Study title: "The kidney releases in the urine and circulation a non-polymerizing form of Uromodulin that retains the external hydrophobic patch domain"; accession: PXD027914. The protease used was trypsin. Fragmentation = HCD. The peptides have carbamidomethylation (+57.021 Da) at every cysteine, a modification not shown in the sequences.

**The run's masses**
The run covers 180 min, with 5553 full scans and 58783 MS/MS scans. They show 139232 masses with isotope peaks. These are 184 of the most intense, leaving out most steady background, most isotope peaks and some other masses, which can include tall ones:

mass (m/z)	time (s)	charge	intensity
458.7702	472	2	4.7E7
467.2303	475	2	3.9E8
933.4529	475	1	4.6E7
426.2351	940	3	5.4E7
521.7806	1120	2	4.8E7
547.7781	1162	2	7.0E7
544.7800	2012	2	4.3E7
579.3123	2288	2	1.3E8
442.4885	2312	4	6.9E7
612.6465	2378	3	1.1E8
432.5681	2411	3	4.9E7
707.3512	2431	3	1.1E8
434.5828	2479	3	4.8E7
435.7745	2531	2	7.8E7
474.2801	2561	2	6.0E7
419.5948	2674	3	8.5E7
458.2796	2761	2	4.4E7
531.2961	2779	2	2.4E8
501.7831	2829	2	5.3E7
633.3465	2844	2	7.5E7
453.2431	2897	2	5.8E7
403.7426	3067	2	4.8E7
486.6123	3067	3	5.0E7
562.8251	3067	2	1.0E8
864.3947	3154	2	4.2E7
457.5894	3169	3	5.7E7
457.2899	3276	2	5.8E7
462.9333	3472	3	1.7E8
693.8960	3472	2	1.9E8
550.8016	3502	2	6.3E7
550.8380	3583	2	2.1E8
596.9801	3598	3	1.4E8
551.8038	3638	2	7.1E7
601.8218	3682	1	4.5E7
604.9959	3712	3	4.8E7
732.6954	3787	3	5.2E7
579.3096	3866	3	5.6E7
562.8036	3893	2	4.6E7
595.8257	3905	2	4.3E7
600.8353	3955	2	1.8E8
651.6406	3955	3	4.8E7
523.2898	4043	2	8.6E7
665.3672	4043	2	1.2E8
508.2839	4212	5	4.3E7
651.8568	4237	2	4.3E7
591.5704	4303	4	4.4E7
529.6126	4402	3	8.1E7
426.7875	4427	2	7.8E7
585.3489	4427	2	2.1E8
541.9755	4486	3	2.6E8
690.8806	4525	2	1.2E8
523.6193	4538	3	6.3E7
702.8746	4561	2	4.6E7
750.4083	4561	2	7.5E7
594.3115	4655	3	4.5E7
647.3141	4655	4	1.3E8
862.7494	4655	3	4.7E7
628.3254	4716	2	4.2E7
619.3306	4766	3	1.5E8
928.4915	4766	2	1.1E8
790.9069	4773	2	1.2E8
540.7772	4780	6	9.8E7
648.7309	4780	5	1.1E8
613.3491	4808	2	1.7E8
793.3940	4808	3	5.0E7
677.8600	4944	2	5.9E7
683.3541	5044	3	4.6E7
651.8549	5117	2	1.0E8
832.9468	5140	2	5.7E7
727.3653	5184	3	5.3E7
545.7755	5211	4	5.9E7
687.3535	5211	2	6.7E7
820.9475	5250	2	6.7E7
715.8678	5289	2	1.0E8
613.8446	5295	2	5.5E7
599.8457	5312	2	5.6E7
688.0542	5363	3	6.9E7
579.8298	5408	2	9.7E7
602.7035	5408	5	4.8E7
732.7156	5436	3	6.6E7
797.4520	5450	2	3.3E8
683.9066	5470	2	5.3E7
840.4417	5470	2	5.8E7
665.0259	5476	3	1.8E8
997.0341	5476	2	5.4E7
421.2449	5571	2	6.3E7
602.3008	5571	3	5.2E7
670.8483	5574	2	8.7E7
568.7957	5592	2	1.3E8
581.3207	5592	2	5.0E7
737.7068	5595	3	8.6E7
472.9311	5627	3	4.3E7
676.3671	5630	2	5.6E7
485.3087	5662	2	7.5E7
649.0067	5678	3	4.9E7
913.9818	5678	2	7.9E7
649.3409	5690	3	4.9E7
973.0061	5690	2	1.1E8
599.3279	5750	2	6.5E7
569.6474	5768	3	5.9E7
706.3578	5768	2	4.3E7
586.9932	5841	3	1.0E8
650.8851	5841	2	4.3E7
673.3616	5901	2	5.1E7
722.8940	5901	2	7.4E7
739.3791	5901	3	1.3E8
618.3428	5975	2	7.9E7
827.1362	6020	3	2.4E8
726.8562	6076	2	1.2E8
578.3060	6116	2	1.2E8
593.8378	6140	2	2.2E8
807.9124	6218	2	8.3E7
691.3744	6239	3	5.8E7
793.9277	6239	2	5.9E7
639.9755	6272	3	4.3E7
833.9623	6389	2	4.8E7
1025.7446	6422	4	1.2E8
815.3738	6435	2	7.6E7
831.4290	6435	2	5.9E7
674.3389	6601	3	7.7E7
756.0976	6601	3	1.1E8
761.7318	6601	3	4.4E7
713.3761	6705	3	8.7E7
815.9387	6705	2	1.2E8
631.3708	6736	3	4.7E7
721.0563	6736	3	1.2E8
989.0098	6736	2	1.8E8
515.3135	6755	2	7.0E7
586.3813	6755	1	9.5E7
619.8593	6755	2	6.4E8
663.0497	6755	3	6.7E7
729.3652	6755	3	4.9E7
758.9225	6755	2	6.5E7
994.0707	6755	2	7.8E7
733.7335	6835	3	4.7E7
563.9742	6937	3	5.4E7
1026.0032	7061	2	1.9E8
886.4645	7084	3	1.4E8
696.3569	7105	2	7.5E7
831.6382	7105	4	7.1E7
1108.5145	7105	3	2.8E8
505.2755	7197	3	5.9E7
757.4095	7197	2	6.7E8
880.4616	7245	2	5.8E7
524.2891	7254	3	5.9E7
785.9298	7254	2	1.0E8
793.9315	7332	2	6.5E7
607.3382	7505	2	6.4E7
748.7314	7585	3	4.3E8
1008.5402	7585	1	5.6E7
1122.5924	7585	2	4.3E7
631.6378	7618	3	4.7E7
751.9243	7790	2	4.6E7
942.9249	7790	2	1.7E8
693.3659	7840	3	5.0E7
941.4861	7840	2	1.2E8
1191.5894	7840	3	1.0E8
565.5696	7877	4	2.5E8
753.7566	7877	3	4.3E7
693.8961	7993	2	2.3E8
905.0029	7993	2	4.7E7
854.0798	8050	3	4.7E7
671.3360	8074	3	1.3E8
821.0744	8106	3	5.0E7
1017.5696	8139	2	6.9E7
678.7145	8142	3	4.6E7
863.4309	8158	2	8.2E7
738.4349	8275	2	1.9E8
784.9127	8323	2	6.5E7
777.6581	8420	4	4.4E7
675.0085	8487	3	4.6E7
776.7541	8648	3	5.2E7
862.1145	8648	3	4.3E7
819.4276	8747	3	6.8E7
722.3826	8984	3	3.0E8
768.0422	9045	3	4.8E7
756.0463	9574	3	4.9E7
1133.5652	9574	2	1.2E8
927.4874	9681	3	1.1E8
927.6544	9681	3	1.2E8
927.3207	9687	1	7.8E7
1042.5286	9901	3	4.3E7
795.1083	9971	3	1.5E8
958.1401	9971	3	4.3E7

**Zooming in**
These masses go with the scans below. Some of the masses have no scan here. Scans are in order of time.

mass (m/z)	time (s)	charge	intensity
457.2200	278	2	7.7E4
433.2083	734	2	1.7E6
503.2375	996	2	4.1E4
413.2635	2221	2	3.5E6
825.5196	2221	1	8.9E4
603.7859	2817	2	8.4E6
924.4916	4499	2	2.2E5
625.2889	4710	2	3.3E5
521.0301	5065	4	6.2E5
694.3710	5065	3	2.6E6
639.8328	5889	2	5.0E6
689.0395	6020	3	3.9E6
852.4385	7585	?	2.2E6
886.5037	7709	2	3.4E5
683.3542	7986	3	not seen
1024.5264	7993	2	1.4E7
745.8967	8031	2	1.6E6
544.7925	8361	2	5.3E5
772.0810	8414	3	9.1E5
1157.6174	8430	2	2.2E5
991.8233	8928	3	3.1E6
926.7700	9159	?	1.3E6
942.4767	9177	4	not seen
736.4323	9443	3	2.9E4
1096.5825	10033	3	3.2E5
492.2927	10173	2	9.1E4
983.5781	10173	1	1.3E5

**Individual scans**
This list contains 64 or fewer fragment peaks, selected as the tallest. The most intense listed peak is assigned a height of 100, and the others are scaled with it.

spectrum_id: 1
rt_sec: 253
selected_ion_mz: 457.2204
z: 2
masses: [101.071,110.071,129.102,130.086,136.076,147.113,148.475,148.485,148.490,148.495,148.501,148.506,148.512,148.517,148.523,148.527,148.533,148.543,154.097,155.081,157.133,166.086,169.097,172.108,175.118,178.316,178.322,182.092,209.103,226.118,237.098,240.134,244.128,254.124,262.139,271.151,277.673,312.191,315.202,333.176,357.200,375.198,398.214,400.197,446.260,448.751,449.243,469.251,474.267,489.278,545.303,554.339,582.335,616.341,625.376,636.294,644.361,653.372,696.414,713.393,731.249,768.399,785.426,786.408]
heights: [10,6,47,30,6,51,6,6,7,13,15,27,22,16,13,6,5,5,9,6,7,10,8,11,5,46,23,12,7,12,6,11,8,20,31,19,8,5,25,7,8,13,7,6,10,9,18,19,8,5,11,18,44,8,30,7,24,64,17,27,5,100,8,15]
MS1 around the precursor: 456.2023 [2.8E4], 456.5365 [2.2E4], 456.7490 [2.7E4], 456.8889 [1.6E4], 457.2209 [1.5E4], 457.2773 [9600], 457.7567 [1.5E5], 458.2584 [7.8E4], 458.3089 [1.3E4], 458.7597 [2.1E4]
Best candidate: none found
Part of the spectrum fits: NRPTLADK [z=2] - 147.113 = y(1), 262.139 = y(2), 271.151 = b(2), 333.176 = y(3), 446.260 = y(4), 469.251 = b(4), 582.335 = b(5), 644.361 = y(6), 653.372 = b(6), 768.399 = b(7)

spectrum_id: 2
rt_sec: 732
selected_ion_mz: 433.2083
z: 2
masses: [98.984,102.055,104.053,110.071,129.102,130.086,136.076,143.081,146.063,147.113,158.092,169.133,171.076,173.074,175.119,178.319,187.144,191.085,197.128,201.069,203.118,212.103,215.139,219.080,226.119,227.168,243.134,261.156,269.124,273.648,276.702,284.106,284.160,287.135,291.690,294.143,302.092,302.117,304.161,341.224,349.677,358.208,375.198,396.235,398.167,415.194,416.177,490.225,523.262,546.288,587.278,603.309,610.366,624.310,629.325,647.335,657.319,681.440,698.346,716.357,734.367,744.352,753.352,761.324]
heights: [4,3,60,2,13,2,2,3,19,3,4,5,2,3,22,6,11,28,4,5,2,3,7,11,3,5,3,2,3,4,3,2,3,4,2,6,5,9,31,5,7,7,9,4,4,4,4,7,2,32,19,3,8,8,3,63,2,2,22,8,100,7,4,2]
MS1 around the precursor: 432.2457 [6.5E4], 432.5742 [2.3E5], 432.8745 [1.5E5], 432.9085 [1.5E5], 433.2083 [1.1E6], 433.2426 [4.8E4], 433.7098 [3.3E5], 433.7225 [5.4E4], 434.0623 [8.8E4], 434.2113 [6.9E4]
Best candidate: MSTIEER (likely)
Peak identities: 102.055 = immonium E, 104.053 = immonium M, 158.092 = y(1)-NH3, 175.119 = y(1), 187.144 = internal TI-CO, 191.085 = a(2), 197.128 = internal TI-H2O, 201.069 = b(2)-H2O, 215.139 = internal TI, 219.080 = b(2), 243.134 = internal IE, 273.648 = y(4) 2+, 287.135 = y(2)-NH3, 302.117 = b(3)-H2O, 304.161 = y(2), 415.194 = y(3)-H2O, 416.177 = y(3)-NH3, 546.288 = y(4), 629.325 = y(5)-H2O, 647.335 = y(5), 716.357 = y(6)-H2O, 734.367 = y(6)

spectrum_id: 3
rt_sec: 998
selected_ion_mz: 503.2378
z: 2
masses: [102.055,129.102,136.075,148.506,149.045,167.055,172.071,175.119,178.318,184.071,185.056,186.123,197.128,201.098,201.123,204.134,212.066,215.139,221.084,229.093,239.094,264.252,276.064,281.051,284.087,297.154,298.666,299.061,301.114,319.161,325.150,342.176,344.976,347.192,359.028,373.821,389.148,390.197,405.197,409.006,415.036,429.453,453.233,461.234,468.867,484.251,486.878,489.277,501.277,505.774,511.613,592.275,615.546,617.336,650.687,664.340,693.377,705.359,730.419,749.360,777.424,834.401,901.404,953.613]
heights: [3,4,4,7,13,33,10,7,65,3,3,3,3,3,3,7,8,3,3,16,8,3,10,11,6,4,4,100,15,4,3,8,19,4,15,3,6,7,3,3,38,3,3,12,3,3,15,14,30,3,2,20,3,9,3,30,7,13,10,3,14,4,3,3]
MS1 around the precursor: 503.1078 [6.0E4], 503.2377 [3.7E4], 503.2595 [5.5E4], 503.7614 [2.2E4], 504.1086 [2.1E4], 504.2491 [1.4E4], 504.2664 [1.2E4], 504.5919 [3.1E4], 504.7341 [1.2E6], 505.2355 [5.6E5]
Best candidate: NGELMAADGK (probable)
Peak identities: 102.055 = immonium E, 129.102 = y(1)-H2O, 172.071 = b(2), 186.123 = y(2)-H2O, 204.134 = y(2), 284.087 = b(3)-NH3, 301.114 = b(3), 319.161 = y(3), 390.197 = y(4), 461.234 = y(5), 592.275 = y(6), 705.359 = y(7), 834.401 = y(8)
Probably co-isolated: NNIYPQTR [z=2] - 175.119 = y(1), 229.093 = b(2), 342.176 = b(3), 501.277 = y(4), 664.340 = y(5), 777.424 = y(6)

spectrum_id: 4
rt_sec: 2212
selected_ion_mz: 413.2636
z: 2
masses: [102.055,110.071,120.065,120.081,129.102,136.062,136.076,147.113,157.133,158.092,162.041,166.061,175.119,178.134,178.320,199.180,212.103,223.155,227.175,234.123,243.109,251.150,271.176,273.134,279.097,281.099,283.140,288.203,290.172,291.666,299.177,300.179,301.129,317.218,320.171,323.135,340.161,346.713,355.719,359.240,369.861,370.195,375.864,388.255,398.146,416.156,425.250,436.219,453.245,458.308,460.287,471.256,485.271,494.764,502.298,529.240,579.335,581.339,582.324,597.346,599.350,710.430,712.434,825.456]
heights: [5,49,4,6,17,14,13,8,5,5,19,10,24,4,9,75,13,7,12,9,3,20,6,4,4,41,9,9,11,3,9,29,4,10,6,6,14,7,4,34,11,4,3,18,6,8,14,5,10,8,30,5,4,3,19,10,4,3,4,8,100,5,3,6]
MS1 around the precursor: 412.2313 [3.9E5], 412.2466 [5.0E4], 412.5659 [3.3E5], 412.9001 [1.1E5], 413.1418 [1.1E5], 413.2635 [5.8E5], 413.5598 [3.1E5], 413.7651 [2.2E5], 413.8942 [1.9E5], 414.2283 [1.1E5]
Best candidate: LLPNAGLK (confident)
Peak identities: 129.102 = y(1)-H2O, 147.113 = y(1), 199.180 = a(2), 227.175 = b(2), 243.109 = internal NAG, 283.140 = internal PNA, 291.666 = y(6)-NH3 2+, 300.179 = y(6) 2+, 317.218 = y(3), 340.161 = internal PNAG, 388.255 = y(4), 453.245 = internal PNAGL, 485.271 = y(5)-NH3, 502.298 = y(5), 582.324 = y(6)-NH3, 599.350 = y(6), 712.434 = y(7)
Probably co-isolated: LHYDLHTAIR [z=3] - 175.119 = y(1), 251.150 = b(2), 288.203 = y(2), 359.240 = y(3), 460.287 = y(4), 529.240 = b(4), 597.346 = y(5), 710.430 = y(6), 825.456 = y(7)

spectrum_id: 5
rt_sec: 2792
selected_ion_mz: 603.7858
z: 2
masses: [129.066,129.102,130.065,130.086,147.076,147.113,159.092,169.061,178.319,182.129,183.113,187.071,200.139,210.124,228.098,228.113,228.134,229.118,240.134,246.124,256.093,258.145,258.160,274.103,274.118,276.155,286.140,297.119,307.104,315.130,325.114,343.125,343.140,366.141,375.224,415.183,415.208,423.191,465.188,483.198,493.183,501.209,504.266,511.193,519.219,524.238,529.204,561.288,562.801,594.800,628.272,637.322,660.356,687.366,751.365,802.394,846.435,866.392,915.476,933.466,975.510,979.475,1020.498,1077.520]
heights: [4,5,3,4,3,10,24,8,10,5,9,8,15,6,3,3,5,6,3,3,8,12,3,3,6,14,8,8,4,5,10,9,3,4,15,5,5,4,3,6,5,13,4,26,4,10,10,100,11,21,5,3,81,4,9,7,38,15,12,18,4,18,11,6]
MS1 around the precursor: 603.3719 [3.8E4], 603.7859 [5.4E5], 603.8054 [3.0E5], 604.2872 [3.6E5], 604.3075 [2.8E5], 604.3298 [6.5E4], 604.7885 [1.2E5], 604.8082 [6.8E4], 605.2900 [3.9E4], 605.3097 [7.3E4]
Best candidate: EGSSWVGEVEK (confident)
Peak identities: 129.102 = y(1)-H2O, 130.086 = y(1)-NH3, 147.113 = y(1), 159.092 = immonium W, 169.061 = b(2)-H2O, 187.071 = b(2), 229.118 = internal EV, 246.124 = internal SW-CO, 256.093 = b(3)-H2O, 258.145 = y(2)-H2O, 274.103 = b(3), 274.118 = internal SW, 276.155 = y(2), 286.140 = internal VGE, 343.125 = b(4)-H2O, 375.224 = y(3), 415.183 = internal GEVE, 415.208 = y(7)-NH3 2+, 504.266 = y(4), 529.204 = b(5)-H2O, 561.288 = y(5), 628.272 = b(6)-H2O, 660.356 = y(6), 846.435 = y(7), 933.466 = y(8), 1020.498 = y(9), 1077.520 = y(10)
Probably co-isolated: QVLDNLTM(+15.99)EK [z=2] - 228.134 = b(2), 423.191 = y(3), 524.238 = y(4), 637.322 = y(5), 751.365 = y(6), 866.392 = y(7), 979.475 = y(8)

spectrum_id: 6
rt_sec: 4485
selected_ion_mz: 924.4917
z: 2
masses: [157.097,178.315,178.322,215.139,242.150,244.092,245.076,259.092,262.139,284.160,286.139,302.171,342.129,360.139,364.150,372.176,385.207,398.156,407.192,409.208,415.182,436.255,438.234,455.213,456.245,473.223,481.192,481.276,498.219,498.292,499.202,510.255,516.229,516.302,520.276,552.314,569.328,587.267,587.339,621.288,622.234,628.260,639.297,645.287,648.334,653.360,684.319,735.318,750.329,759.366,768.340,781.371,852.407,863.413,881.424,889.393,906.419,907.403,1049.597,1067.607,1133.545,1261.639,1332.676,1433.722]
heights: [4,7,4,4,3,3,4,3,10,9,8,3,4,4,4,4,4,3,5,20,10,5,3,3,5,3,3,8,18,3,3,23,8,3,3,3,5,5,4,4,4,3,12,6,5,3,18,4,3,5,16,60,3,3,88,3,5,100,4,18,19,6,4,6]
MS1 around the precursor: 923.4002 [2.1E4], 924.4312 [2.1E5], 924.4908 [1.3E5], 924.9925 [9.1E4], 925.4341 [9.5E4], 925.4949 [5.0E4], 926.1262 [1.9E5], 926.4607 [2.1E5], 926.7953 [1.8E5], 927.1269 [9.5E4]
Best candidate: ITSLTAKPPSAPPPDIQD (possible); or ITSLTAKPPSAPPPDLQD (possible)
The I/L forms fit the peaks equally well.
Peak identities, assuming the first: 215.139 = b(2), 244.092 = y(2)-H2O, 245.076 = y(2)-NH3, 284.160 = b(3)-H2O, 302.171 = b(3), 407.192 = internal PPPD, 498.292 = b(5)-H2O, 516.302 = b(5), 520.276 = internal PPPDI, 569.328 = b(6)-H2O, 587.267 = y(5), 587.339 = b(6), 648.334 = internal PPPDIQ, 684.319 = y(6), 781.371 = y(7), 852.407 = y(8), 1049.597 = b(11)-H2O, 1067.607 = b(11), 1133.545 = y(11), 1261.639 = y(12), 1332.676 = y(13), 1433.722 = y(14)

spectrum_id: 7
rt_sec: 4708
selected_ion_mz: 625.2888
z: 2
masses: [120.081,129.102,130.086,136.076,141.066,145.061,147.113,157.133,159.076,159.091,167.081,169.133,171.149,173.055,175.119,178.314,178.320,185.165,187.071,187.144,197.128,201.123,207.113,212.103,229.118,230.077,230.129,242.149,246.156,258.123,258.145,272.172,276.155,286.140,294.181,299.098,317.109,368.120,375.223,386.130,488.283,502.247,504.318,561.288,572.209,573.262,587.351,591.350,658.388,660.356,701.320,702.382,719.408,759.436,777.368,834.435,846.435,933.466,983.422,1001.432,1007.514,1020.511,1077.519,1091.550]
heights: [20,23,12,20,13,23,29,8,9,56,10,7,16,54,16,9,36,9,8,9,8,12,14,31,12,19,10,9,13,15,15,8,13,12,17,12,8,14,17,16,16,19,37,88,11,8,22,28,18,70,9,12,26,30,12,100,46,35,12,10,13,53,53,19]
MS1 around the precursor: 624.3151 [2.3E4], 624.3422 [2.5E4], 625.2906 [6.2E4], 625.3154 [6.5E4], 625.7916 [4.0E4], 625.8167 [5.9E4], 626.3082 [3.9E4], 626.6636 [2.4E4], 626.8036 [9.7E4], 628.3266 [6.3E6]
Against scan 5, the neutral mass is about 43.01 Da heavier. Recurring here: that scan's y(1), y(2), y(3), y(5), y(6), y(7), y(8) and y(10). Moved by the same mass: scan 5's b(2) to 230.077, b(3) to 317.109.
Best candidate: (+43.01)-EGSSWVGEVEK (probable)
Peak identities: 129.102 = y(1)-H2O, 130.086 = y(1)-NH3, 145.061 = a(1), 147.113 = y(1), 159.076 = internal GE-CO, 159.091 = immonium W, 173.055 = b(1), 187.071 = internal GE, 201.123 = internal EV-CO, 229.118 = internal EV, 230.077 = b(2), 258.145 = y(2)-H2O, 276.155 = y(2), 286.140 = internal VGE, 299.098 = b(3)-H2O, 317.109 = b(3), 375.223 = y(3), 386.130 = b(4)-H2O, 561.288 = y(5), 572.209 = b(5)-H2O, 660.356 = y(6), 846.435 = y(7), 933.466 = y(8), 1077.519 = y(10)

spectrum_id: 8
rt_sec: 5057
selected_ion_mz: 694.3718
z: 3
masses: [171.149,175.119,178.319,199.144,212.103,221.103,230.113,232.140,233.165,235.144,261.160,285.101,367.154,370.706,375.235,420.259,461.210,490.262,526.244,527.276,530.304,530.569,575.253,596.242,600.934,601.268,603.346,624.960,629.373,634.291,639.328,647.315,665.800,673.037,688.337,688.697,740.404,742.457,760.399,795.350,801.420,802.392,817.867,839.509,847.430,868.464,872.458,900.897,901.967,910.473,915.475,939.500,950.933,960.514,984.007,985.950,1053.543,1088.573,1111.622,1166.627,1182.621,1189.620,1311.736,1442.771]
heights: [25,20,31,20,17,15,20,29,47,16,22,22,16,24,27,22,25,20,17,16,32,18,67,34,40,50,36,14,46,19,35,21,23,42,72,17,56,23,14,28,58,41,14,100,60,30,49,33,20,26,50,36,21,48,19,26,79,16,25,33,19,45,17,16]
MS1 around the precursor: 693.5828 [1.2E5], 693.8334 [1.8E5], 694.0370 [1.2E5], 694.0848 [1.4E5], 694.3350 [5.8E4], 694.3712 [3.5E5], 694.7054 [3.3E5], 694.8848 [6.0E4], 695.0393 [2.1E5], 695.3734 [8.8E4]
Best candidate: HM(+15.99)QIIYLINAQHIDSLR (confident)
Peak identities: 175.119 = y(1), 221.103 = b(2)-CH4SO, 285.101 = b(2), 370.706 = y(6) 2+, 375.235 = y(3), 490.262 = y(4), 526.244 = b(4), 527.276 = y(9) 2+, 603.346 = y(5), 639.328 = b(5), 673.037 = precursor-CH4SO 3+, 688.697 = precursor-NH3 3+, 740.404 = y(6), 802.392 = b(6), 868.464 = y(7), 915.475 = b(7), 939.500 = y(8), 1053.543 = y(9), 1166.627 = y(10), 1442.771 = y(12)
Probably co-isolated: HGDSGAAHFIAEHVCPNVAIINGGDGR [z=4] - 232.140 = y(2), 461.210 = y(5), 575.253 = y(6), 596.242 = b(7), 688.337 = y(7), 801.420 = y(8), 872.458 = y(9), 1182.621 = y(12)

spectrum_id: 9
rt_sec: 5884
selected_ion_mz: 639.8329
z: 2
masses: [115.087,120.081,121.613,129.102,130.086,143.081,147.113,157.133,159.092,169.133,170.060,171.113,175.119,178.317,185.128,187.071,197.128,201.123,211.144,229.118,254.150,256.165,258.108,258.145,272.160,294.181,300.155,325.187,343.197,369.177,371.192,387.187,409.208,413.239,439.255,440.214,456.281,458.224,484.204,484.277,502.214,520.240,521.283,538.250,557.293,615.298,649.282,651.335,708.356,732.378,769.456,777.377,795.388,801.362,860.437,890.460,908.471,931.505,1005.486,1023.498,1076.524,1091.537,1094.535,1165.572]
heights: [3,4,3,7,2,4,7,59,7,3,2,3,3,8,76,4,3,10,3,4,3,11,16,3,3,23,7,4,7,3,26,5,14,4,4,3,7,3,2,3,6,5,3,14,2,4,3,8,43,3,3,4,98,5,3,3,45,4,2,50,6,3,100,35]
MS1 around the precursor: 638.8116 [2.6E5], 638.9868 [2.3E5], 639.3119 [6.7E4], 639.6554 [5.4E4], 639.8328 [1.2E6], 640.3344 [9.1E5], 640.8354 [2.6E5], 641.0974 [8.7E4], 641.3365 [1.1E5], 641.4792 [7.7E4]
Best candidate: LAADLSGLEDFK (confident)
Peak identities: 115.087 = internal AA-CO, 120.081 = immonium F, 129.102 = y(1)-H2O, 130.086 = y(1)-NH3, 143.081 = internal AA, 147.113 = y(1), 157.133 = a(2), 171.113 = internal GL, 185.128 = b(2), 187.071 = internal AD, 201.123 = internal LS, 229.118 = internal DL, 256.165 = b(3), 258.108 = internal AAD, 258.145 = internal LSG, 294.181 = y(2), 300.155 = internal ADL, 343.197 = a(4), 371.192 = b(4), 387.187 = internal ADLS, 409.208 = y(3), 456.281 = a(5), 484.277 = b(5), 520.240 = y(4)-H2O, 538.250 = y(4), 651.335 = y(5), 708.356 = y(6), 777.377 = y(7)-H2O, 795.388 = y(7), 890.460 = y(8)-H2O, 908.471 = y(8), 1005.486 = y(9)-H2O, 1023.498 = y(9), 1076.524 = y(10)-H2O, 1094.535 = y(10), 1165.572 = y(11)

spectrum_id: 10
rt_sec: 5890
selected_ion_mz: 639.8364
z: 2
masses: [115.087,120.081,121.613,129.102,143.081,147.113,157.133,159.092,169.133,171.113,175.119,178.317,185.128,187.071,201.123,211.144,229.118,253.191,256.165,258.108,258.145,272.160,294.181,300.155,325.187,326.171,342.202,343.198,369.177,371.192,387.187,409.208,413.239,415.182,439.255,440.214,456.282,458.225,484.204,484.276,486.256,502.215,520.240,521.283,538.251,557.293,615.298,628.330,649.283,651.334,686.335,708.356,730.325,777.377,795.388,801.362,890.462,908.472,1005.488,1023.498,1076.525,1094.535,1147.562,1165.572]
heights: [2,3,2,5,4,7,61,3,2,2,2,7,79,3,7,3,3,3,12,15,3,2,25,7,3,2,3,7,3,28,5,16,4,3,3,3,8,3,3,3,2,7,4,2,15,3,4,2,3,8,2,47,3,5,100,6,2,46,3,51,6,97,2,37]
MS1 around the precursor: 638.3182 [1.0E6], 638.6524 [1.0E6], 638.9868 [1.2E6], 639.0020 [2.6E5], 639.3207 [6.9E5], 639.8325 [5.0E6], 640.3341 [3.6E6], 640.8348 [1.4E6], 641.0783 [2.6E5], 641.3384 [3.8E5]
Same precursor as scan 9 and at about the same time. Recurring here: scan 9's y(4), y(5), y(6), y(7), y(8), y(9), y(10) and y(11).
Best candidate: LAADLSGLEDFK (probable)
Peak identities: 115.087 = internal AA-CO, 120.081 = immonium F, 129.102 = y(1)-H2O, 143.081 = internal AA, 147.113 = y(1), 157.133 = a(2), 171.113 = internal GL, 185.128 = b(2), 187.071 = internal AD, 201.123 = internal LS, 229.118 = internal DL, 256.165 = b(3), 258.108 = internal AAD, 258.145 = internal LSG, 294.181 = y(2), 300.155 = internal ADL, 343.198 = a(4), 371.192 = b(4), 387.187 = internal ADLS, 409.208 = y(3), 415.182 = internal GLED, 456.282 = a(5), 484.276 = b(5), 520.240 = y(4)-H2O, 538.251 = y(4), 628.330 = b(7), 651.334 = y(5), 708.356 = y(6), 777.377 = y(7)-H2O, 795.388 = y(7), 890.462 = y(8)-H2O, 908.472 = y(8), 1005.488 = y(9)-H2O, 1023.498 = y(9), 1076.525 = y(10)-H2O, 1094.535 = y(10), 1147.562 = y(11)-H2O, 1165.572 = y(11)

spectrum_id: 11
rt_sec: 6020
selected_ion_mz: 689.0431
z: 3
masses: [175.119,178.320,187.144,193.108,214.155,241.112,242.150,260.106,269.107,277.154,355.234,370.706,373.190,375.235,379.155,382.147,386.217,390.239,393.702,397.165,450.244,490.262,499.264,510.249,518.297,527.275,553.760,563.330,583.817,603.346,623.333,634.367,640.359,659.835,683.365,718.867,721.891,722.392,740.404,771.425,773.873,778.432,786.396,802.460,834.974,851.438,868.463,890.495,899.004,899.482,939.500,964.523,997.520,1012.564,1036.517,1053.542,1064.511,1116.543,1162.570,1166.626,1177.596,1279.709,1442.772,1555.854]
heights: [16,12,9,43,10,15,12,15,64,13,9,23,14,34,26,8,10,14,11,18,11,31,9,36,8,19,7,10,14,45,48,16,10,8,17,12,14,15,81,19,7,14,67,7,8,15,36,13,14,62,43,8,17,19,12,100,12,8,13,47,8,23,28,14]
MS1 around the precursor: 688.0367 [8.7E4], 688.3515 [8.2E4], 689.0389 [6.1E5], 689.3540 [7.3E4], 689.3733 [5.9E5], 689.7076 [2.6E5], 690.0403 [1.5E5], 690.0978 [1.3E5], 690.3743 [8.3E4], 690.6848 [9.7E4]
Against scan 8, the neutral mass is about 15.99 Da lighter. Shared peaks include scan 8's y(6), y(6) 2+, y(7), y(8), y(9), y(9) 2+, y(10) and y(12). Moved by the same mass: scan 8's b(4) to 510.249, b(5) to 623.333, b(6) to 786.396, b(7) to 899.482.
Best candidate: HMQIIYLINAQHIDSLR (probable)
Peak identities: 175.119 = y(1), 214.155 = internal QI-CO, 241.112 = a(2), 242.150 = internal QI, 260.106 = internal MQ, 269.107 = b(2), 277.154 = internal IY, 355.234 = internal QII, 370.706 = y(6) 2+, 373.190 = internal MQI, 375.235 = y(3), 379.155 = b(3)-H2O, 390.239 = internal IIY, 393.702 = b(6) 2+, 397.165 = b(3), 450.244 = b(7) 2+, 490.262 = y(4), 510.249 = b(4), 518.297 = internal QIIY, 527.275 = y(9) 2+, 583.817 = y(10) 2+, 603.346 = y(5), 623.333 = b(5), 640.359 = y(11) 2+, 683.365 = precursor-NH3 3+, 721.891 = y(12) 2+, 722.392 = y(6)-H2O, 740.404 = y(6), 778.432 = y(13) 2+, 786.396 = b(6), 834.974 = y(14) 2+, 851.438 = y(7)-NH3, 868.463 = y(7), 890.495 = y(15)-NH3 2+, 899.004 = y(15) 2+, 899.482 = b(7), 939.500 = y(8), 964.523 = y(16) 2+, 1012.564 = b(8), 1036.517 = y(9)-NH3, 1053.542 = y(9), 1166.626 = y(10), 1279.709 = y(11), 1442.772 = y(12), 1555.854 = y(13)

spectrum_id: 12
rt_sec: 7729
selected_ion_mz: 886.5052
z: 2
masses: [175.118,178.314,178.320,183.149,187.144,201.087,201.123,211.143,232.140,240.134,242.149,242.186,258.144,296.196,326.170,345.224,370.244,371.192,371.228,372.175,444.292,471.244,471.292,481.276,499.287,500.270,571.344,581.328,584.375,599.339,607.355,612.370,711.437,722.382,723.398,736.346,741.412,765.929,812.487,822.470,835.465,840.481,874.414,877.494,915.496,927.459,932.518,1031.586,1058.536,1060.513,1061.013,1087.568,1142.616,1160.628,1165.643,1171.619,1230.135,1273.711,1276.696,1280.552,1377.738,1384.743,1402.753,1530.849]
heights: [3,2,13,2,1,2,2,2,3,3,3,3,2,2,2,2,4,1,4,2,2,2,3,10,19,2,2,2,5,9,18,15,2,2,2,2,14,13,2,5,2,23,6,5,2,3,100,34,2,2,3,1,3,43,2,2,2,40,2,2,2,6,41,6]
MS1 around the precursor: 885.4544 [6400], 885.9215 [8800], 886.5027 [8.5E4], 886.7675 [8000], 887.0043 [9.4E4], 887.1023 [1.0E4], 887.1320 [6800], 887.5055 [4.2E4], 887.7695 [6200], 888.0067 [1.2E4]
Best candidate: AGIKELEVPLDYVLGR (possible); or AGLKELEVPLDYVLGR (possible)
The I/L forms fit the peaks equally well.
Peak identities, assuming the first: 175.118 = y(1), 183.149 = internal PL-CO, 211.143 = internal PL, 232.140 = y(2), 240.134 = internal KE-H2O, 242.149 = b(3), 242.186 = internal IK, 258.144 = internal KE, 326.170 = internal EVP, 345.224 = y(3), 370.244 = b(4), 371.228 = internal IKE, 372.175 = internal ELE, 444.292 = y(4), 471.244 = internal ELEV, 471.292 = a(5), 481.276 = b(5)-H2O, 499.287 = b(5), 500.270 = internal KELE, 584.375 = a(6), 607.355 = y(5), 612.370 = b(6), 722.382 = y(6), 723.398 = b(7)-H2O, 741.412 = b(7), 765.929 = y(13) 2+, 812.487 = a(8), 822.470 = y(14) 2+, 835.465 = y(7), 840.481 = b(8), 877.494 = precursor-H2O 2+, 915.496 = y(8)-NH3, 932.518 = y(8), 1031.586 = y(9), 1142.616 = y(10)-H2O, 1160.628 = y(10), 1165.643 = b(11), 1273.711 = y(11), 1384.743 = y(12)-H2O, 1402.753 = y(12), 1530.849 = y(13)

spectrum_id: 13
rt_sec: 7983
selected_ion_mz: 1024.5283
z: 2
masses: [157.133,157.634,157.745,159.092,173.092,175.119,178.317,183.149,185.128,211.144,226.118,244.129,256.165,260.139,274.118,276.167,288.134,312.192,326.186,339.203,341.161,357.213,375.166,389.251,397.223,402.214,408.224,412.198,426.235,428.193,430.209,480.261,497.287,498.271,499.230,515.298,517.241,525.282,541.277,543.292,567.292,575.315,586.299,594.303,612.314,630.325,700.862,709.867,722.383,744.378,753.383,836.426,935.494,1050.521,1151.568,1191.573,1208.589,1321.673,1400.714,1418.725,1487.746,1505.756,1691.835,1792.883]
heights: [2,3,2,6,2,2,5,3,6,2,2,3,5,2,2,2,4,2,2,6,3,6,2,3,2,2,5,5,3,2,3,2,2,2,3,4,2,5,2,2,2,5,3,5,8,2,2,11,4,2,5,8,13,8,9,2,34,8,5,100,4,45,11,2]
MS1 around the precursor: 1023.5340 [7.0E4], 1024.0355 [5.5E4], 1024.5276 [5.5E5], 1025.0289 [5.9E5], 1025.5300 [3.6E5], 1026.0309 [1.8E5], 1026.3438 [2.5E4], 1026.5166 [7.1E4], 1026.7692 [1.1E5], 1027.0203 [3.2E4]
Best candidate: IAATWSPIGTDVNFGEITR (likely); or IAATWSPLGTDVNFGEITR (unlikely)
The I/L forms fit the peaks equally well.
Peak identities, assuming the first: 157.133 = a(2), 159.092 = immonium W, 173.092 = internal AT, 175.119 = y(1), 183.149 = internal PI-CO, 185.128 = b(2), 211.144 = internal PI, 226.118 = internal AAT-H2O, 244.129 = internal AAT, 256.165 = b(3), 260.139 = internal TW-CO, 274.118 = internal WS, 276.167 = y(2), 288.134 = internal TW, 339.203 = b(4)-H2O, 357.213 = b(4), 375.166 = internal TWS, 389.251 = y(3), 430.209 = internal AATW, 515.298 = a(5), 525.282 = b(5)-H2O, 543.292 = b(5), 575.315 = y(5), 612.314 = b(6)-H2O, 630.325 = b(6), 700.862 = y(13)-H2O 2+, 709.867 = y(13) 2+, 722.383 = y(6), 744.378 = y(14)-H2O 2+, 753.383 = y(14) 2+, 836.426 = y(7), 935.494 = y(8), 1050.521 = y(9), 1151.568 = y(10), 1191.573 = y(11)-NH3, 1208.589 = y(11), 1321.673 = y(12), 1400.714 = y(13)-H2O, 1418.725 = y(13), 1487.746 = y(14)-H2O, 1505.756 = y(14), 1691.835 = y(15), 1792.883 = y(16)

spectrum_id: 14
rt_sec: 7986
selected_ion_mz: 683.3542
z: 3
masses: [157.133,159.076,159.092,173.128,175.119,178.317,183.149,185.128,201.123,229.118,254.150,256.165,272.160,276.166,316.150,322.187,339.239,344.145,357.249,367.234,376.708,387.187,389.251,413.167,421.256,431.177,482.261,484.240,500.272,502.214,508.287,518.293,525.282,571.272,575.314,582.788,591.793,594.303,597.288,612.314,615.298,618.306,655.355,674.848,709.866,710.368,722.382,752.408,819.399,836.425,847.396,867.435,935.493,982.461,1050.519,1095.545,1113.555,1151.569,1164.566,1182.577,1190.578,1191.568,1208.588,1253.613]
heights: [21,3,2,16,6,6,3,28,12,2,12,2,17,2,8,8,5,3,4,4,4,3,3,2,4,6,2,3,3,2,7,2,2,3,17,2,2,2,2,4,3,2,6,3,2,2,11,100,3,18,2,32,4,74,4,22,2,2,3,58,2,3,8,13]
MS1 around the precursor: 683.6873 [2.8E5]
Best candidate: IAATWSPIGTDVNFGEITR (likely); or IAATWSPLGTDVNFGEITR (unlikely)
The I/L forms fit the peaks equally well.
Peak identities, assuming the first: 157.133 = a(2), 159.092 = immonium W, 175.119 = y(1), 185.128 = b(2), 256.165 = b(3), 276.166 = y(2), 316.150 = internal TDV, 387.187 = internal IGTD, 389.251 = y(3), 484.240 = internal PIGTD, 518.293 = y(4), 525.282 = b(5)-H2O, 575.314 = y(5), 612.314 = b(6)-H2O, 709.866 = y(13) 2+, 710.368 = y(13) 2+ iso1, 722.382 = y(6), 819.399 = y(7)-NH3, 836.425 = y(7), 935.493 = y(8), 1050.519 = y(9), 1095.545 = b(11)-H2O, 1113.555 = b(11), 1151.569 = y(10), 1190.578 = y(11)-H2O, 1191.568 = y(11)-NH3, 1208.588 = y(11)
Probably co-isolated: LASLDDPFSVFR [z=2] - 272.160 = b(3), 322.187 = y(2), 421.256 = y(3), 500.272 = b(5), 508.287 = y(4), 615.298 = b(6), 655.355 = y(5), 752.408 = y(6), 867.435 = y(7), 982.461 = y(8), 1182.577 = y(10), 1253.613 = y(11)

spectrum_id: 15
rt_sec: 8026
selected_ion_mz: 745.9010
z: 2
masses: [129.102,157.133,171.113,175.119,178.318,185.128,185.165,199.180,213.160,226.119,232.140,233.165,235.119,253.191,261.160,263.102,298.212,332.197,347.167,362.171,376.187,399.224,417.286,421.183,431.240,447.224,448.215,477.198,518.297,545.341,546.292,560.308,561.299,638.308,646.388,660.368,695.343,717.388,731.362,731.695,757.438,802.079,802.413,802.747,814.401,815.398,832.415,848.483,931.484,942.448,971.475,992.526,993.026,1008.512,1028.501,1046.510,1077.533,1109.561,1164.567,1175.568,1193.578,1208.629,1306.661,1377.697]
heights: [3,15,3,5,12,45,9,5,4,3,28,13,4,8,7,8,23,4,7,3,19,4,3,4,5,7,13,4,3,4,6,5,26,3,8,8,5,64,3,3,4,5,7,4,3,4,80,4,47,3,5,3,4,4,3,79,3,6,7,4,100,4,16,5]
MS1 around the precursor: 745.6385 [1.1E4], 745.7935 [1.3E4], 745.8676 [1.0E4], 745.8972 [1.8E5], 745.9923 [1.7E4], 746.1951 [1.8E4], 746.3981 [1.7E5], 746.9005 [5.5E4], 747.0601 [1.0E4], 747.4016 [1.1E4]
Best candidate: LAIFDVDGVLTDGR (probable)
Peak identities: 157.133 = a(2), 175.119 = y(1), 185.128 = b(2), 185.165 = internal VL-CO, 213.160 = internal VL, 232.140 = y(2), 233.165 = internal IF-CO, 261.160 = internal IF, 263.102 = internal FD, 298.212 = b(3), 332.197 = internal AIF, 347.167 = y(3), 362.171 = internal FDV, 376.187 = internal IFD, 447.224 = internal AIFD, 448.215 = y(4), 477.198 = internal FDVD, 560.308 = b(5), 561.299 = y(5), 660.368 = y(6), 717.388 = y(7), 814.401 = y(8)-H2O, 832.415 = y(8), 931.484 = y(9), 1028.501 = y(10)-H2O, 1046.510 = y(10), 1175.568 = y(11)-H2O, 1193.578 = y(11), 1306.661 = y(12), 1377.697 = y(13)

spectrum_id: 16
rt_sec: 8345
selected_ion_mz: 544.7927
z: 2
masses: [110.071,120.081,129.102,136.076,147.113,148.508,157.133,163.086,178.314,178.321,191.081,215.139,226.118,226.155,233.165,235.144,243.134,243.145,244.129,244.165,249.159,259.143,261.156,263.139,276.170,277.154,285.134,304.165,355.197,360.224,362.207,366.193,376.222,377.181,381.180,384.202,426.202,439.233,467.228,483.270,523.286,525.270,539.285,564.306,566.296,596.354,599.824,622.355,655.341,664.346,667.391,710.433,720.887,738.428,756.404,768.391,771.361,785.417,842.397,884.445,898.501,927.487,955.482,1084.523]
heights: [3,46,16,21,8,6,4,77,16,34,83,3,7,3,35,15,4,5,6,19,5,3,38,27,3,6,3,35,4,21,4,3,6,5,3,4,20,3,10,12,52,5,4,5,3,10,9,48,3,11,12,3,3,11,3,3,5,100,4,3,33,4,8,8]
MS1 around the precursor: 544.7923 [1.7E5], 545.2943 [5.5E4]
Best candidate: (+43.01)-FLYVYVNK (probable)
Peak identities: 120.081 = immonium F, 129.102 = y(1)-H2O, 136.076 = immonium Y, 147.113 = y(1), 163.086 = a(1), 191.081 = b(1), 235.144 = internal YV-CO, 243.145 = y(2)-H2O, 244.129 = y(2)-NH3, 249.159 = internal LY-CO, 261.156 = y(2), 263.139 = internal YV, 276.170 = a(2), 277.154 = internal LY, 304.165 = b(2), 360.224 = y(3), 362.207 = internal VYV, 376.222 = internal LYV, 377.181 = internal YVN, 426.202 = internal YVY, 439.233 = a(3), 467.228 = b(3), 523.286 = y(4), 525.270 = internal YVYV, 539.285 = internal LYVY, 566.296 = b(4), 622.355 = y(5), 768.391 = y(6)-NH3, 785.417 = y(6), 898.501 = y(7)

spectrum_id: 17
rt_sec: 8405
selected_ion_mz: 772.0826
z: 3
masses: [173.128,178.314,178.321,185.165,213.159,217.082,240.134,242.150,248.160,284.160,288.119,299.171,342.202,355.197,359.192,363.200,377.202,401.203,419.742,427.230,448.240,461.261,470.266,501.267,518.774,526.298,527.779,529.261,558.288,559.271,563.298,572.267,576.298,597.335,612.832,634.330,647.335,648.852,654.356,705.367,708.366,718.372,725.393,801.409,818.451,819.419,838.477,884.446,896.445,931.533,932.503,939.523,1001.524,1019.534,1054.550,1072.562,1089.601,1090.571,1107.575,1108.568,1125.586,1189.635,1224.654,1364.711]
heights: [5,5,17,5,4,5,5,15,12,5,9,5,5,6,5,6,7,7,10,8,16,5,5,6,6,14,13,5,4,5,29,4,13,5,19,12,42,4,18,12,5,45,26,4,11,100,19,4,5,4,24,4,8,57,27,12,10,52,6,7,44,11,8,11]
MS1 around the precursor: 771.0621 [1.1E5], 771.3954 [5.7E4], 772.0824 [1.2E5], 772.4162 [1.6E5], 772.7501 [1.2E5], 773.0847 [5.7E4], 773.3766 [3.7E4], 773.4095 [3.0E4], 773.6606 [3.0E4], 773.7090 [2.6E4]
Best candidate: LQGQVQALTDAVASLTAAQAETK (confident)
Peak identities: 217.082 = internal TD, 242.150 = b(2), 248.160 = y(2), 288.119 = internal TDA, 299.171 = b(3), 359.192 = y(3)-H2O, 377.202 = y(3), 401.203 = internal ALTD, 427.230 = b(4), 448.240 = y(4), 501.267 = y(10)-H2O 2+, 526.298 = b(5), 558.288 = y(5)-H2O, 559.271 = y(5)-NH3, 576.298 = y(5), 647.335 = y(6), 654.356 = b(6), 708.366 = b(7)-NH3, 718.372 = y(7), 725.393 = b(7), 801.409 = y(8)-H2O, 819.419 = y(8), 838.477 = b(8), 932.503 = y(9), 939.523 = b(9), 1001.524 = y(10)-H2O, 1019.534 = y(10), 1054.550 = b(10), 1072.562 = y(11)-H2O, 1090.571 = y(11), 1107.575 = b(11)-H2O, 1108.568 = b(11)-NH3, 1125.586 = b(11), 1189.635 = y(12), 1224.654 = b(12), 1364.711 = b(14)-H2O

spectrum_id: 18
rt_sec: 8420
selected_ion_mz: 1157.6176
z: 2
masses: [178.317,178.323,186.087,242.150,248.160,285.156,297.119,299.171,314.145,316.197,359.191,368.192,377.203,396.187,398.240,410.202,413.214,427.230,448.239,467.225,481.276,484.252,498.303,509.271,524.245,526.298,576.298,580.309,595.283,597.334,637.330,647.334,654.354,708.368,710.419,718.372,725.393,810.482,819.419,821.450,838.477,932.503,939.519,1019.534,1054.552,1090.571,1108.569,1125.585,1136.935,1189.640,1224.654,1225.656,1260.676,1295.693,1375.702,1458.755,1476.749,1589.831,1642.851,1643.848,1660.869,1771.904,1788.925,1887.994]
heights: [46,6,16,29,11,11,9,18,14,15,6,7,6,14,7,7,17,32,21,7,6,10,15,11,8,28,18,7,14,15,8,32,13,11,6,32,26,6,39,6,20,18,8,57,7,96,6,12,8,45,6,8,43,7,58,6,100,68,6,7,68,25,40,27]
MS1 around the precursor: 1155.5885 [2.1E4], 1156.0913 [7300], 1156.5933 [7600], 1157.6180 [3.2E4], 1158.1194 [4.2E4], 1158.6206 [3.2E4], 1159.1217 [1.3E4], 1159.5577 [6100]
Same neutral mass as scan 17, at another charge and at about the same time. The peaks in common include that scan's y(5), y(6), y(7), y(8), y(9), y(10), y(11) and y(12).
Best candidate: LQGQVQALTDAVASLTAAQAETK (confident)
Peak identities: 186.087 = internal QG, 242.150 = b(2), 248.160 = y(2), 285.156 = internal GQV, 299.171 = b(3), 314.145 = internal QGQ, 359.191 = y(3)-H2O, 377.203 = y(3), 410.202 = b(4)-NH3, 413.214 = internal QGQV, 427.230 = b(4), 448.239 = y(4), 498.303 = a(5), 509.271 = b(5)-NH3, 526.298 = b(5), 576.298 = y(5), 637.330 = b(6)-NH3, 647.334 = y(6), 654.354 = b(6), 708.368 = b(7)-NH3, 718.372 = y(7), 725.393 = b(7), 810.482 = a(8), 819.419 = y(8), 821.450 = b(8)-NH3, 838.477 = b(8), 932.503 = y(9), 939.519 = b(9), 1019.534 = y(10), 1054.552 = b(10), 1090.571 = y(11), 1108.569 = b(11)-NH3, 1125.585 = b(11), 1189.640 = y(12), 1224.654 = b(12), 1225.656 = b(12) iso1, 1260.676 = y(13), 1295.693 = b(13), 1375.702 = y(14), 1476.749 = y(15), 1589.831 = y(16), 1642.851 = y(17)-H2O, 1643.848 = y(17)-NH3, 1660.869 = y(17), 1771.904 = y(18)-NH3, 1788.925 = y(18), 1887.994 = y(19)

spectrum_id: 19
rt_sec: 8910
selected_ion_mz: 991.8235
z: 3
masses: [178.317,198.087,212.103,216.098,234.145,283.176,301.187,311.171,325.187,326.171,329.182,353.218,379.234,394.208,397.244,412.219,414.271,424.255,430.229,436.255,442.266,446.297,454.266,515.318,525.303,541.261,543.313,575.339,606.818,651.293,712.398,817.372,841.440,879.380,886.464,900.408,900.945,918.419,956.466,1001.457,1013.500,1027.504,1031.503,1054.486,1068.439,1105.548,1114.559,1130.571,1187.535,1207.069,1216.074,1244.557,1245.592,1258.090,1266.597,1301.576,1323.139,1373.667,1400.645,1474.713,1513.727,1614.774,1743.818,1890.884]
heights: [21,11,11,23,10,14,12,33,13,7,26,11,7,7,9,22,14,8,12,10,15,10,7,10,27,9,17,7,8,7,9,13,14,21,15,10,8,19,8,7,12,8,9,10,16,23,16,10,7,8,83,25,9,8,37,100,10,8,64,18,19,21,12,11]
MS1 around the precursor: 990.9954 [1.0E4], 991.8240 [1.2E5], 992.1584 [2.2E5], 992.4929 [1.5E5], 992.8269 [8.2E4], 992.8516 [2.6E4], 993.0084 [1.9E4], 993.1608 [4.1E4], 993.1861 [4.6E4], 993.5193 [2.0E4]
Best candidate: GASLLTPNLSEFETIVGGCADEHELVSK (likely); or GASLITPNLSEFETIVGGCADEHELVSK (unlikely)
The I/L forms fit the peaks equally well.
Peak identities, assuming the first: 198.087 = b(3)-H2O, 212.103 = internal PN, 216.098 = b(3), 234.145 = y(2), 301.187 = a(4), 311.171 = b(4)-H2O, 325.187 = internal PNL, 329.182 = b(4), 412.219 = y(7)-H2O 2+, 414.271 = a(5), 424.255 = b(5)-H2O, 442.266 = b(5), 446.297 = y(4), 515.318 = a(6), 525.303 = b(6)-H2O, 541.261 = internal PNLSE, 543.313 = b(6), 575.339 = y(5), 651.293 = y(12) 2+, 712.398 = y(6), 841.440 = y(7), 956.466 = y(8), 1001.457 = y(18)-H2O 2+, 1027.504 = y(9), 1187.535 = y(10), 1207.069 = y(22)-H2O 2+, 1216.074 = y(22) 2+, 1244.557 = y(11), 1258.090 = y(23)-NH3 2+, 1266.597 = y(23) 2+, 1301.576 = y(12), 1323.139 = y(24) 2+, 1400.645 = y(13), 1513.727 = y(14), 1614.774 = y(15), 1743.818 = y(16), 1890.884 = y(17)

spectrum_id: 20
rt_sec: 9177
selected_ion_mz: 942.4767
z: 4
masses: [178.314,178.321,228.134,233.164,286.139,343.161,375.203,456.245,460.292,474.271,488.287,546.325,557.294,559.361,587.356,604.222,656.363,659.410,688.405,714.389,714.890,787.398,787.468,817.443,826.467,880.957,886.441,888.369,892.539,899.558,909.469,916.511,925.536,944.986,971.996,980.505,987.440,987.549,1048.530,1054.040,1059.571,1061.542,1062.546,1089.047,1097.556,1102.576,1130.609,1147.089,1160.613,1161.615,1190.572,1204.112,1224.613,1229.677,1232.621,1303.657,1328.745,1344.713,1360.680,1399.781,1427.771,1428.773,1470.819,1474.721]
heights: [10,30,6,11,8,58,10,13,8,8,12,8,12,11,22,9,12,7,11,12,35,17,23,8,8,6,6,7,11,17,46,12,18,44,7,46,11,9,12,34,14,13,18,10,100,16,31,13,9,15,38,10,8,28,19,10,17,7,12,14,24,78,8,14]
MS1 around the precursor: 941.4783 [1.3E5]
Best candidate: FIGGLVTGGGSEDLGNVSFAAGSSELNKDAEGALNTLAK (confident)
Peak identities: 228.134 = internal LN, 233.164 = a(2), 286.139 = internal DLG, 375.203 = b(4), 460.292 = a(5), 488.287 = b(5), 546.325 = y(5), 559.361 = a(6), 587.356 = b(6), 659.410 = y(6), 688.405 = b(7), 787.468 = y(8), 880.957 = y(17) 2+, 909.469 = y(18) 2+, 916.511 = y(9), 944.986 = y(19) 2+, 971.996 = y(20)-NH3 2+, 980.505 = y(20) 2+, 987.549 = y(10), 1054.040 = y(21) 2+, 1089.047 = y(22)-NH3 2+, 1097.556 = y(22) 2+, 1102.576 = y(11), 1147.089 = y(23) 2+, 1190.572 = b(13), 1204.112 = y(24) 2+, 1232.621 = y(25) 2+, 1303.657 = b(14), 1344.713 = y(13), 1360.680 = b(15), 1474.721 = b(16)
Probably co-isolated: TAIEAAVVALEAAIKGDDK [z=2] - 557.294 = b(6), 656.363 = b(7), 817.443 = y(8), 826.467 = b(9), 1059.571 = y(10), 1130.609 = y(11), 1229.677 = y(12), 1328.745 = y(13), 1399.781 = y(14), 1470.819 = y(15)

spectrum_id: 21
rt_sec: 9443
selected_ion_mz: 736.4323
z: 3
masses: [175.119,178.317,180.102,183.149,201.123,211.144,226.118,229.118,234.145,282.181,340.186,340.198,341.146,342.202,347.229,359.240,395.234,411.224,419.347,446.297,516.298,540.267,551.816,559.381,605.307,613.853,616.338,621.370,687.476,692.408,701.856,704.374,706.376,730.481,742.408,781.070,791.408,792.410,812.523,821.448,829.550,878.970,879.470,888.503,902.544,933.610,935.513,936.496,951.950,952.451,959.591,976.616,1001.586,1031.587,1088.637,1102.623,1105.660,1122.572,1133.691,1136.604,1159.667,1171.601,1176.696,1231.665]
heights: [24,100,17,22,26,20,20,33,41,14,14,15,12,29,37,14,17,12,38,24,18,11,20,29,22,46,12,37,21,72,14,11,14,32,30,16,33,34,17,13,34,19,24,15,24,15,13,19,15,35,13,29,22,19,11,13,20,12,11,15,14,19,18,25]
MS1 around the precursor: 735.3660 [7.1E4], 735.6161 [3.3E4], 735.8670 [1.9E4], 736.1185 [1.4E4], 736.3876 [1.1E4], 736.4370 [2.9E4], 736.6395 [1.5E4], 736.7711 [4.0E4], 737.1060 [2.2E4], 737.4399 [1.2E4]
Best candidate: APNKPLAPLEAEFVK(+43.01)LVLSK (probable)
Peak identities: 234.145 = y(2), 282.181 = internal PLA, 340.186 = internal PLE, 340.198 = internal PNK, 347.229 = y(3), 395.234 = b(8) 2+, 411.224 = internal APLE, 446.297 = y(4), 516.298 = b(10) 2+, 540.267 = internal PLEAE, 551.816 = b(11) 2+, 559.381 = y(5), 616.338 = b(12) 2+, 621.370 = b(6), 692.408 = b(7), 730.481 = y(6), 812.523 = y(7)-NH3, 829.550 = y(7), 902.544 = b(9), 959.591 = y(8)-NH3, 976.616 = y(8), 1031.587 = b(10), 1088.637 = y(9)-NH3, 1102.623 = b(11), 1105.660 = y(9), 1159.667 = y(10)-NH3, 1176.696 = y(10), 1231.665 = b(12)

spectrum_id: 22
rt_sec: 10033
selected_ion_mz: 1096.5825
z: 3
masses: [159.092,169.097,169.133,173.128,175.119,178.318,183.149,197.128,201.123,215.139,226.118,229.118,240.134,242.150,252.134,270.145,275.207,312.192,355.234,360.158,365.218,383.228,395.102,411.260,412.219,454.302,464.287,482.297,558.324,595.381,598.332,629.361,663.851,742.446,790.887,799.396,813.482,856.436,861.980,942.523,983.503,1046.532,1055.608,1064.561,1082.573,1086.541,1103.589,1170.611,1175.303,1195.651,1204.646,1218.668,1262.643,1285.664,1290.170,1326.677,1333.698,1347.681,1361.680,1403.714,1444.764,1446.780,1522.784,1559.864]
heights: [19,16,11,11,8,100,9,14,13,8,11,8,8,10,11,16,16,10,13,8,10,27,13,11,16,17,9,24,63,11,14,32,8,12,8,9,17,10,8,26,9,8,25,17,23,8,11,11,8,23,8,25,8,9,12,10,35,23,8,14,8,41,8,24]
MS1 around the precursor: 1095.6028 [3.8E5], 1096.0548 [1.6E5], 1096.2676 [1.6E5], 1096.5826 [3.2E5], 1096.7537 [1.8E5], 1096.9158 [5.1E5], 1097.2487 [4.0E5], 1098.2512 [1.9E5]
Best candidate: APTLVLDDGTVLMDSSLILDYLEALAPADKK (confident)
Peak identities: 169.097 = b(2), 173.128 = internal TV-CO, 197.128 = internal TL-H2O, 201.123 = internal TV, 215.139 = internal TL, 229.118 = internal LD, 240.134 = internal APA, 242.150 = a(3), 252.134 = b(3)-H2O, 270.145 = b(3), 275.207 = y(2), 312.192 = internal PTL, 355.234 = a(4), 360.158 = internal LMD, 365.218 = b(4)-H2O, 383.228 = b(4), 411.260 = internal PTLV, 412.219 = internal PADK, 454.302 = a(5), 464.287 = b(5)-H2O, 482.297 = b(5), 558.324 = y(5), 595.381 = b(6), 629.361 = y(6), 742.446 = y(7), 813.482 = y(8), 942.523 = y(9), 983.503 = b(10), 1055.608 = y(10), 1064.561 = b(11)-H2O, 1082.573 = b(11), 1103.589 = y(20) 2+, 1195.651 = b(12), 1218.668 = y(11), 1333.698 = y(12), 1403.714 = y(26) 2+, 1446.780 = y(13), 1559.864 = y(14)

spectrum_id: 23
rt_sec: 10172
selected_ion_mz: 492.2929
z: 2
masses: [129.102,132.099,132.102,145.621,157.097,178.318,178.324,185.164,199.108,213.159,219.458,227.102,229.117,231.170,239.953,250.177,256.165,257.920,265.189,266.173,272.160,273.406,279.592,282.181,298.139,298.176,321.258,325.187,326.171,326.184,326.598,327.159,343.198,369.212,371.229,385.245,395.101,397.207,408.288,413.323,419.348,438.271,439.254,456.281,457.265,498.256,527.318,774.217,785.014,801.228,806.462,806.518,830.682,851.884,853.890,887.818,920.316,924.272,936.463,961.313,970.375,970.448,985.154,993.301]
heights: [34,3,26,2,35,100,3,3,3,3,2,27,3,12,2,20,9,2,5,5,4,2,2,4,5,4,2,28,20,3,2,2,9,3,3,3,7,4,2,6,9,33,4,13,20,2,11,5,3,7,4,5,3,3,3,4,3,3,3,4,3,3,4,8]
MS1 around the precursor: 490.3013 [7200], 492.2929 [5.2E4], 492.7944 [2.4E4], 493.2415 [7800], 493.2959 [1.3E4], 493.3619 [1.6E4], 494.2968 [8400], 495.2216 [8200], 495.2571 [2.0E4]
Best candidate: (+43.01)-IVSLAPEVL (probable)
Peak identities: 129.102 = a(1), 132.102 = y(1), 157.097 = b(1), 199.108 = internal PE-CO, 213.159 = y(2)-H2O, 227.102 = internal PE, 229.117 = internal EV, 231.170 = y(2), 256.165 = b(2), 272.160 = internal SLA, 282.181 = internal LAP, 298.139 = internal APE, 325.187 = b(3)-H2O, 326.171 = internal PEV, 343.198 = b(3), 369.212 = internal SLAP, 371.229 = internal VSLA, 397.207 = internal APEV, 438.271 = b(4)-H2O, 439.254 = y(4)-H2O, 456.281 = b(4), 457.265 = y(4), 527.318 = b(5)

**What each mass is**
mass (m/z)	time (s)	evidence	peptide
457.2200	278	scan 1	unknown
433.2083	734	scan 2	MSTIEER (uncertain)
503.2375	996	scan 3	NGELMAADGK
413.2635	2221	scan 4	LLPNAGLK
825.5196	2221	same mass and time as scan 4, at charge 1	LLPNAGLK
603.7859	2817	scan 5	EGSSWVGEVEK
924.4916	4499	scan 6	ITSLTAKPPSAPPPDIQD (I or L uncertain)
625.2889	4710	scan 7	(+43.01)-EGSSWVGEVEK
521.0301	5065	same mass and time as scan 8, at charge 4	HM(+15.99)QIIYLINAQHIDSLR
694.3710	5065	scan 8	HM(+15.99)QIIYLINAQHIDSLR
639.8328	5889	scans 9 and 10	LAADLSGLEDFK
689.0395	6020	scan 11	HMQIIYLINAQHIDSLR
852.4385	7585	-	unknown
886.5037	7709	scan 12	AGIKELEVPLDYVLGR (I or L uncertain)
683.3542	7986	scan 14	IAATWSPIGTDVNFGEITR (I or L uncertain)
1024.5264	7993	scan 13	IAATWSPIGTDVNFGEITR (I or L uncertain)
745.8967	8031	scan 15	LAIFDVDGVLTDGR
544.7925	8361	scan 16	(+43.01)-FLYVYVNK
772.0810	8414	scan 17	LQGQVQALTDAVASLTAAQAETK
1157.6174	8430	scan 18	LQGQVQALTDAVASLTAAQAETK
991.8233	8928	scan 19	GASLLTPNLSEFETIVGGCADEHELVSK (I or L uncertain)
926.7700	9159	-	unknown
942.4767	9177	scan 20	FIGGLVTGGGSEDLGNVSFAAGSSELNKDAEGALNTLAK
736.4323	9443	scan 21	APNKPLAPLEAEFVK(+43.01)LVLSK
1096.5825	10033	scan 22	APTLVLDDGTVLMDSSLILDYLEALAPADKK
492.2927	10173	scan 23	(+43.01)-IVSLAPEVL
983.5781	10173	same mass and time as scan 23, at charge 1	(+43.01)-IVSLAPEVL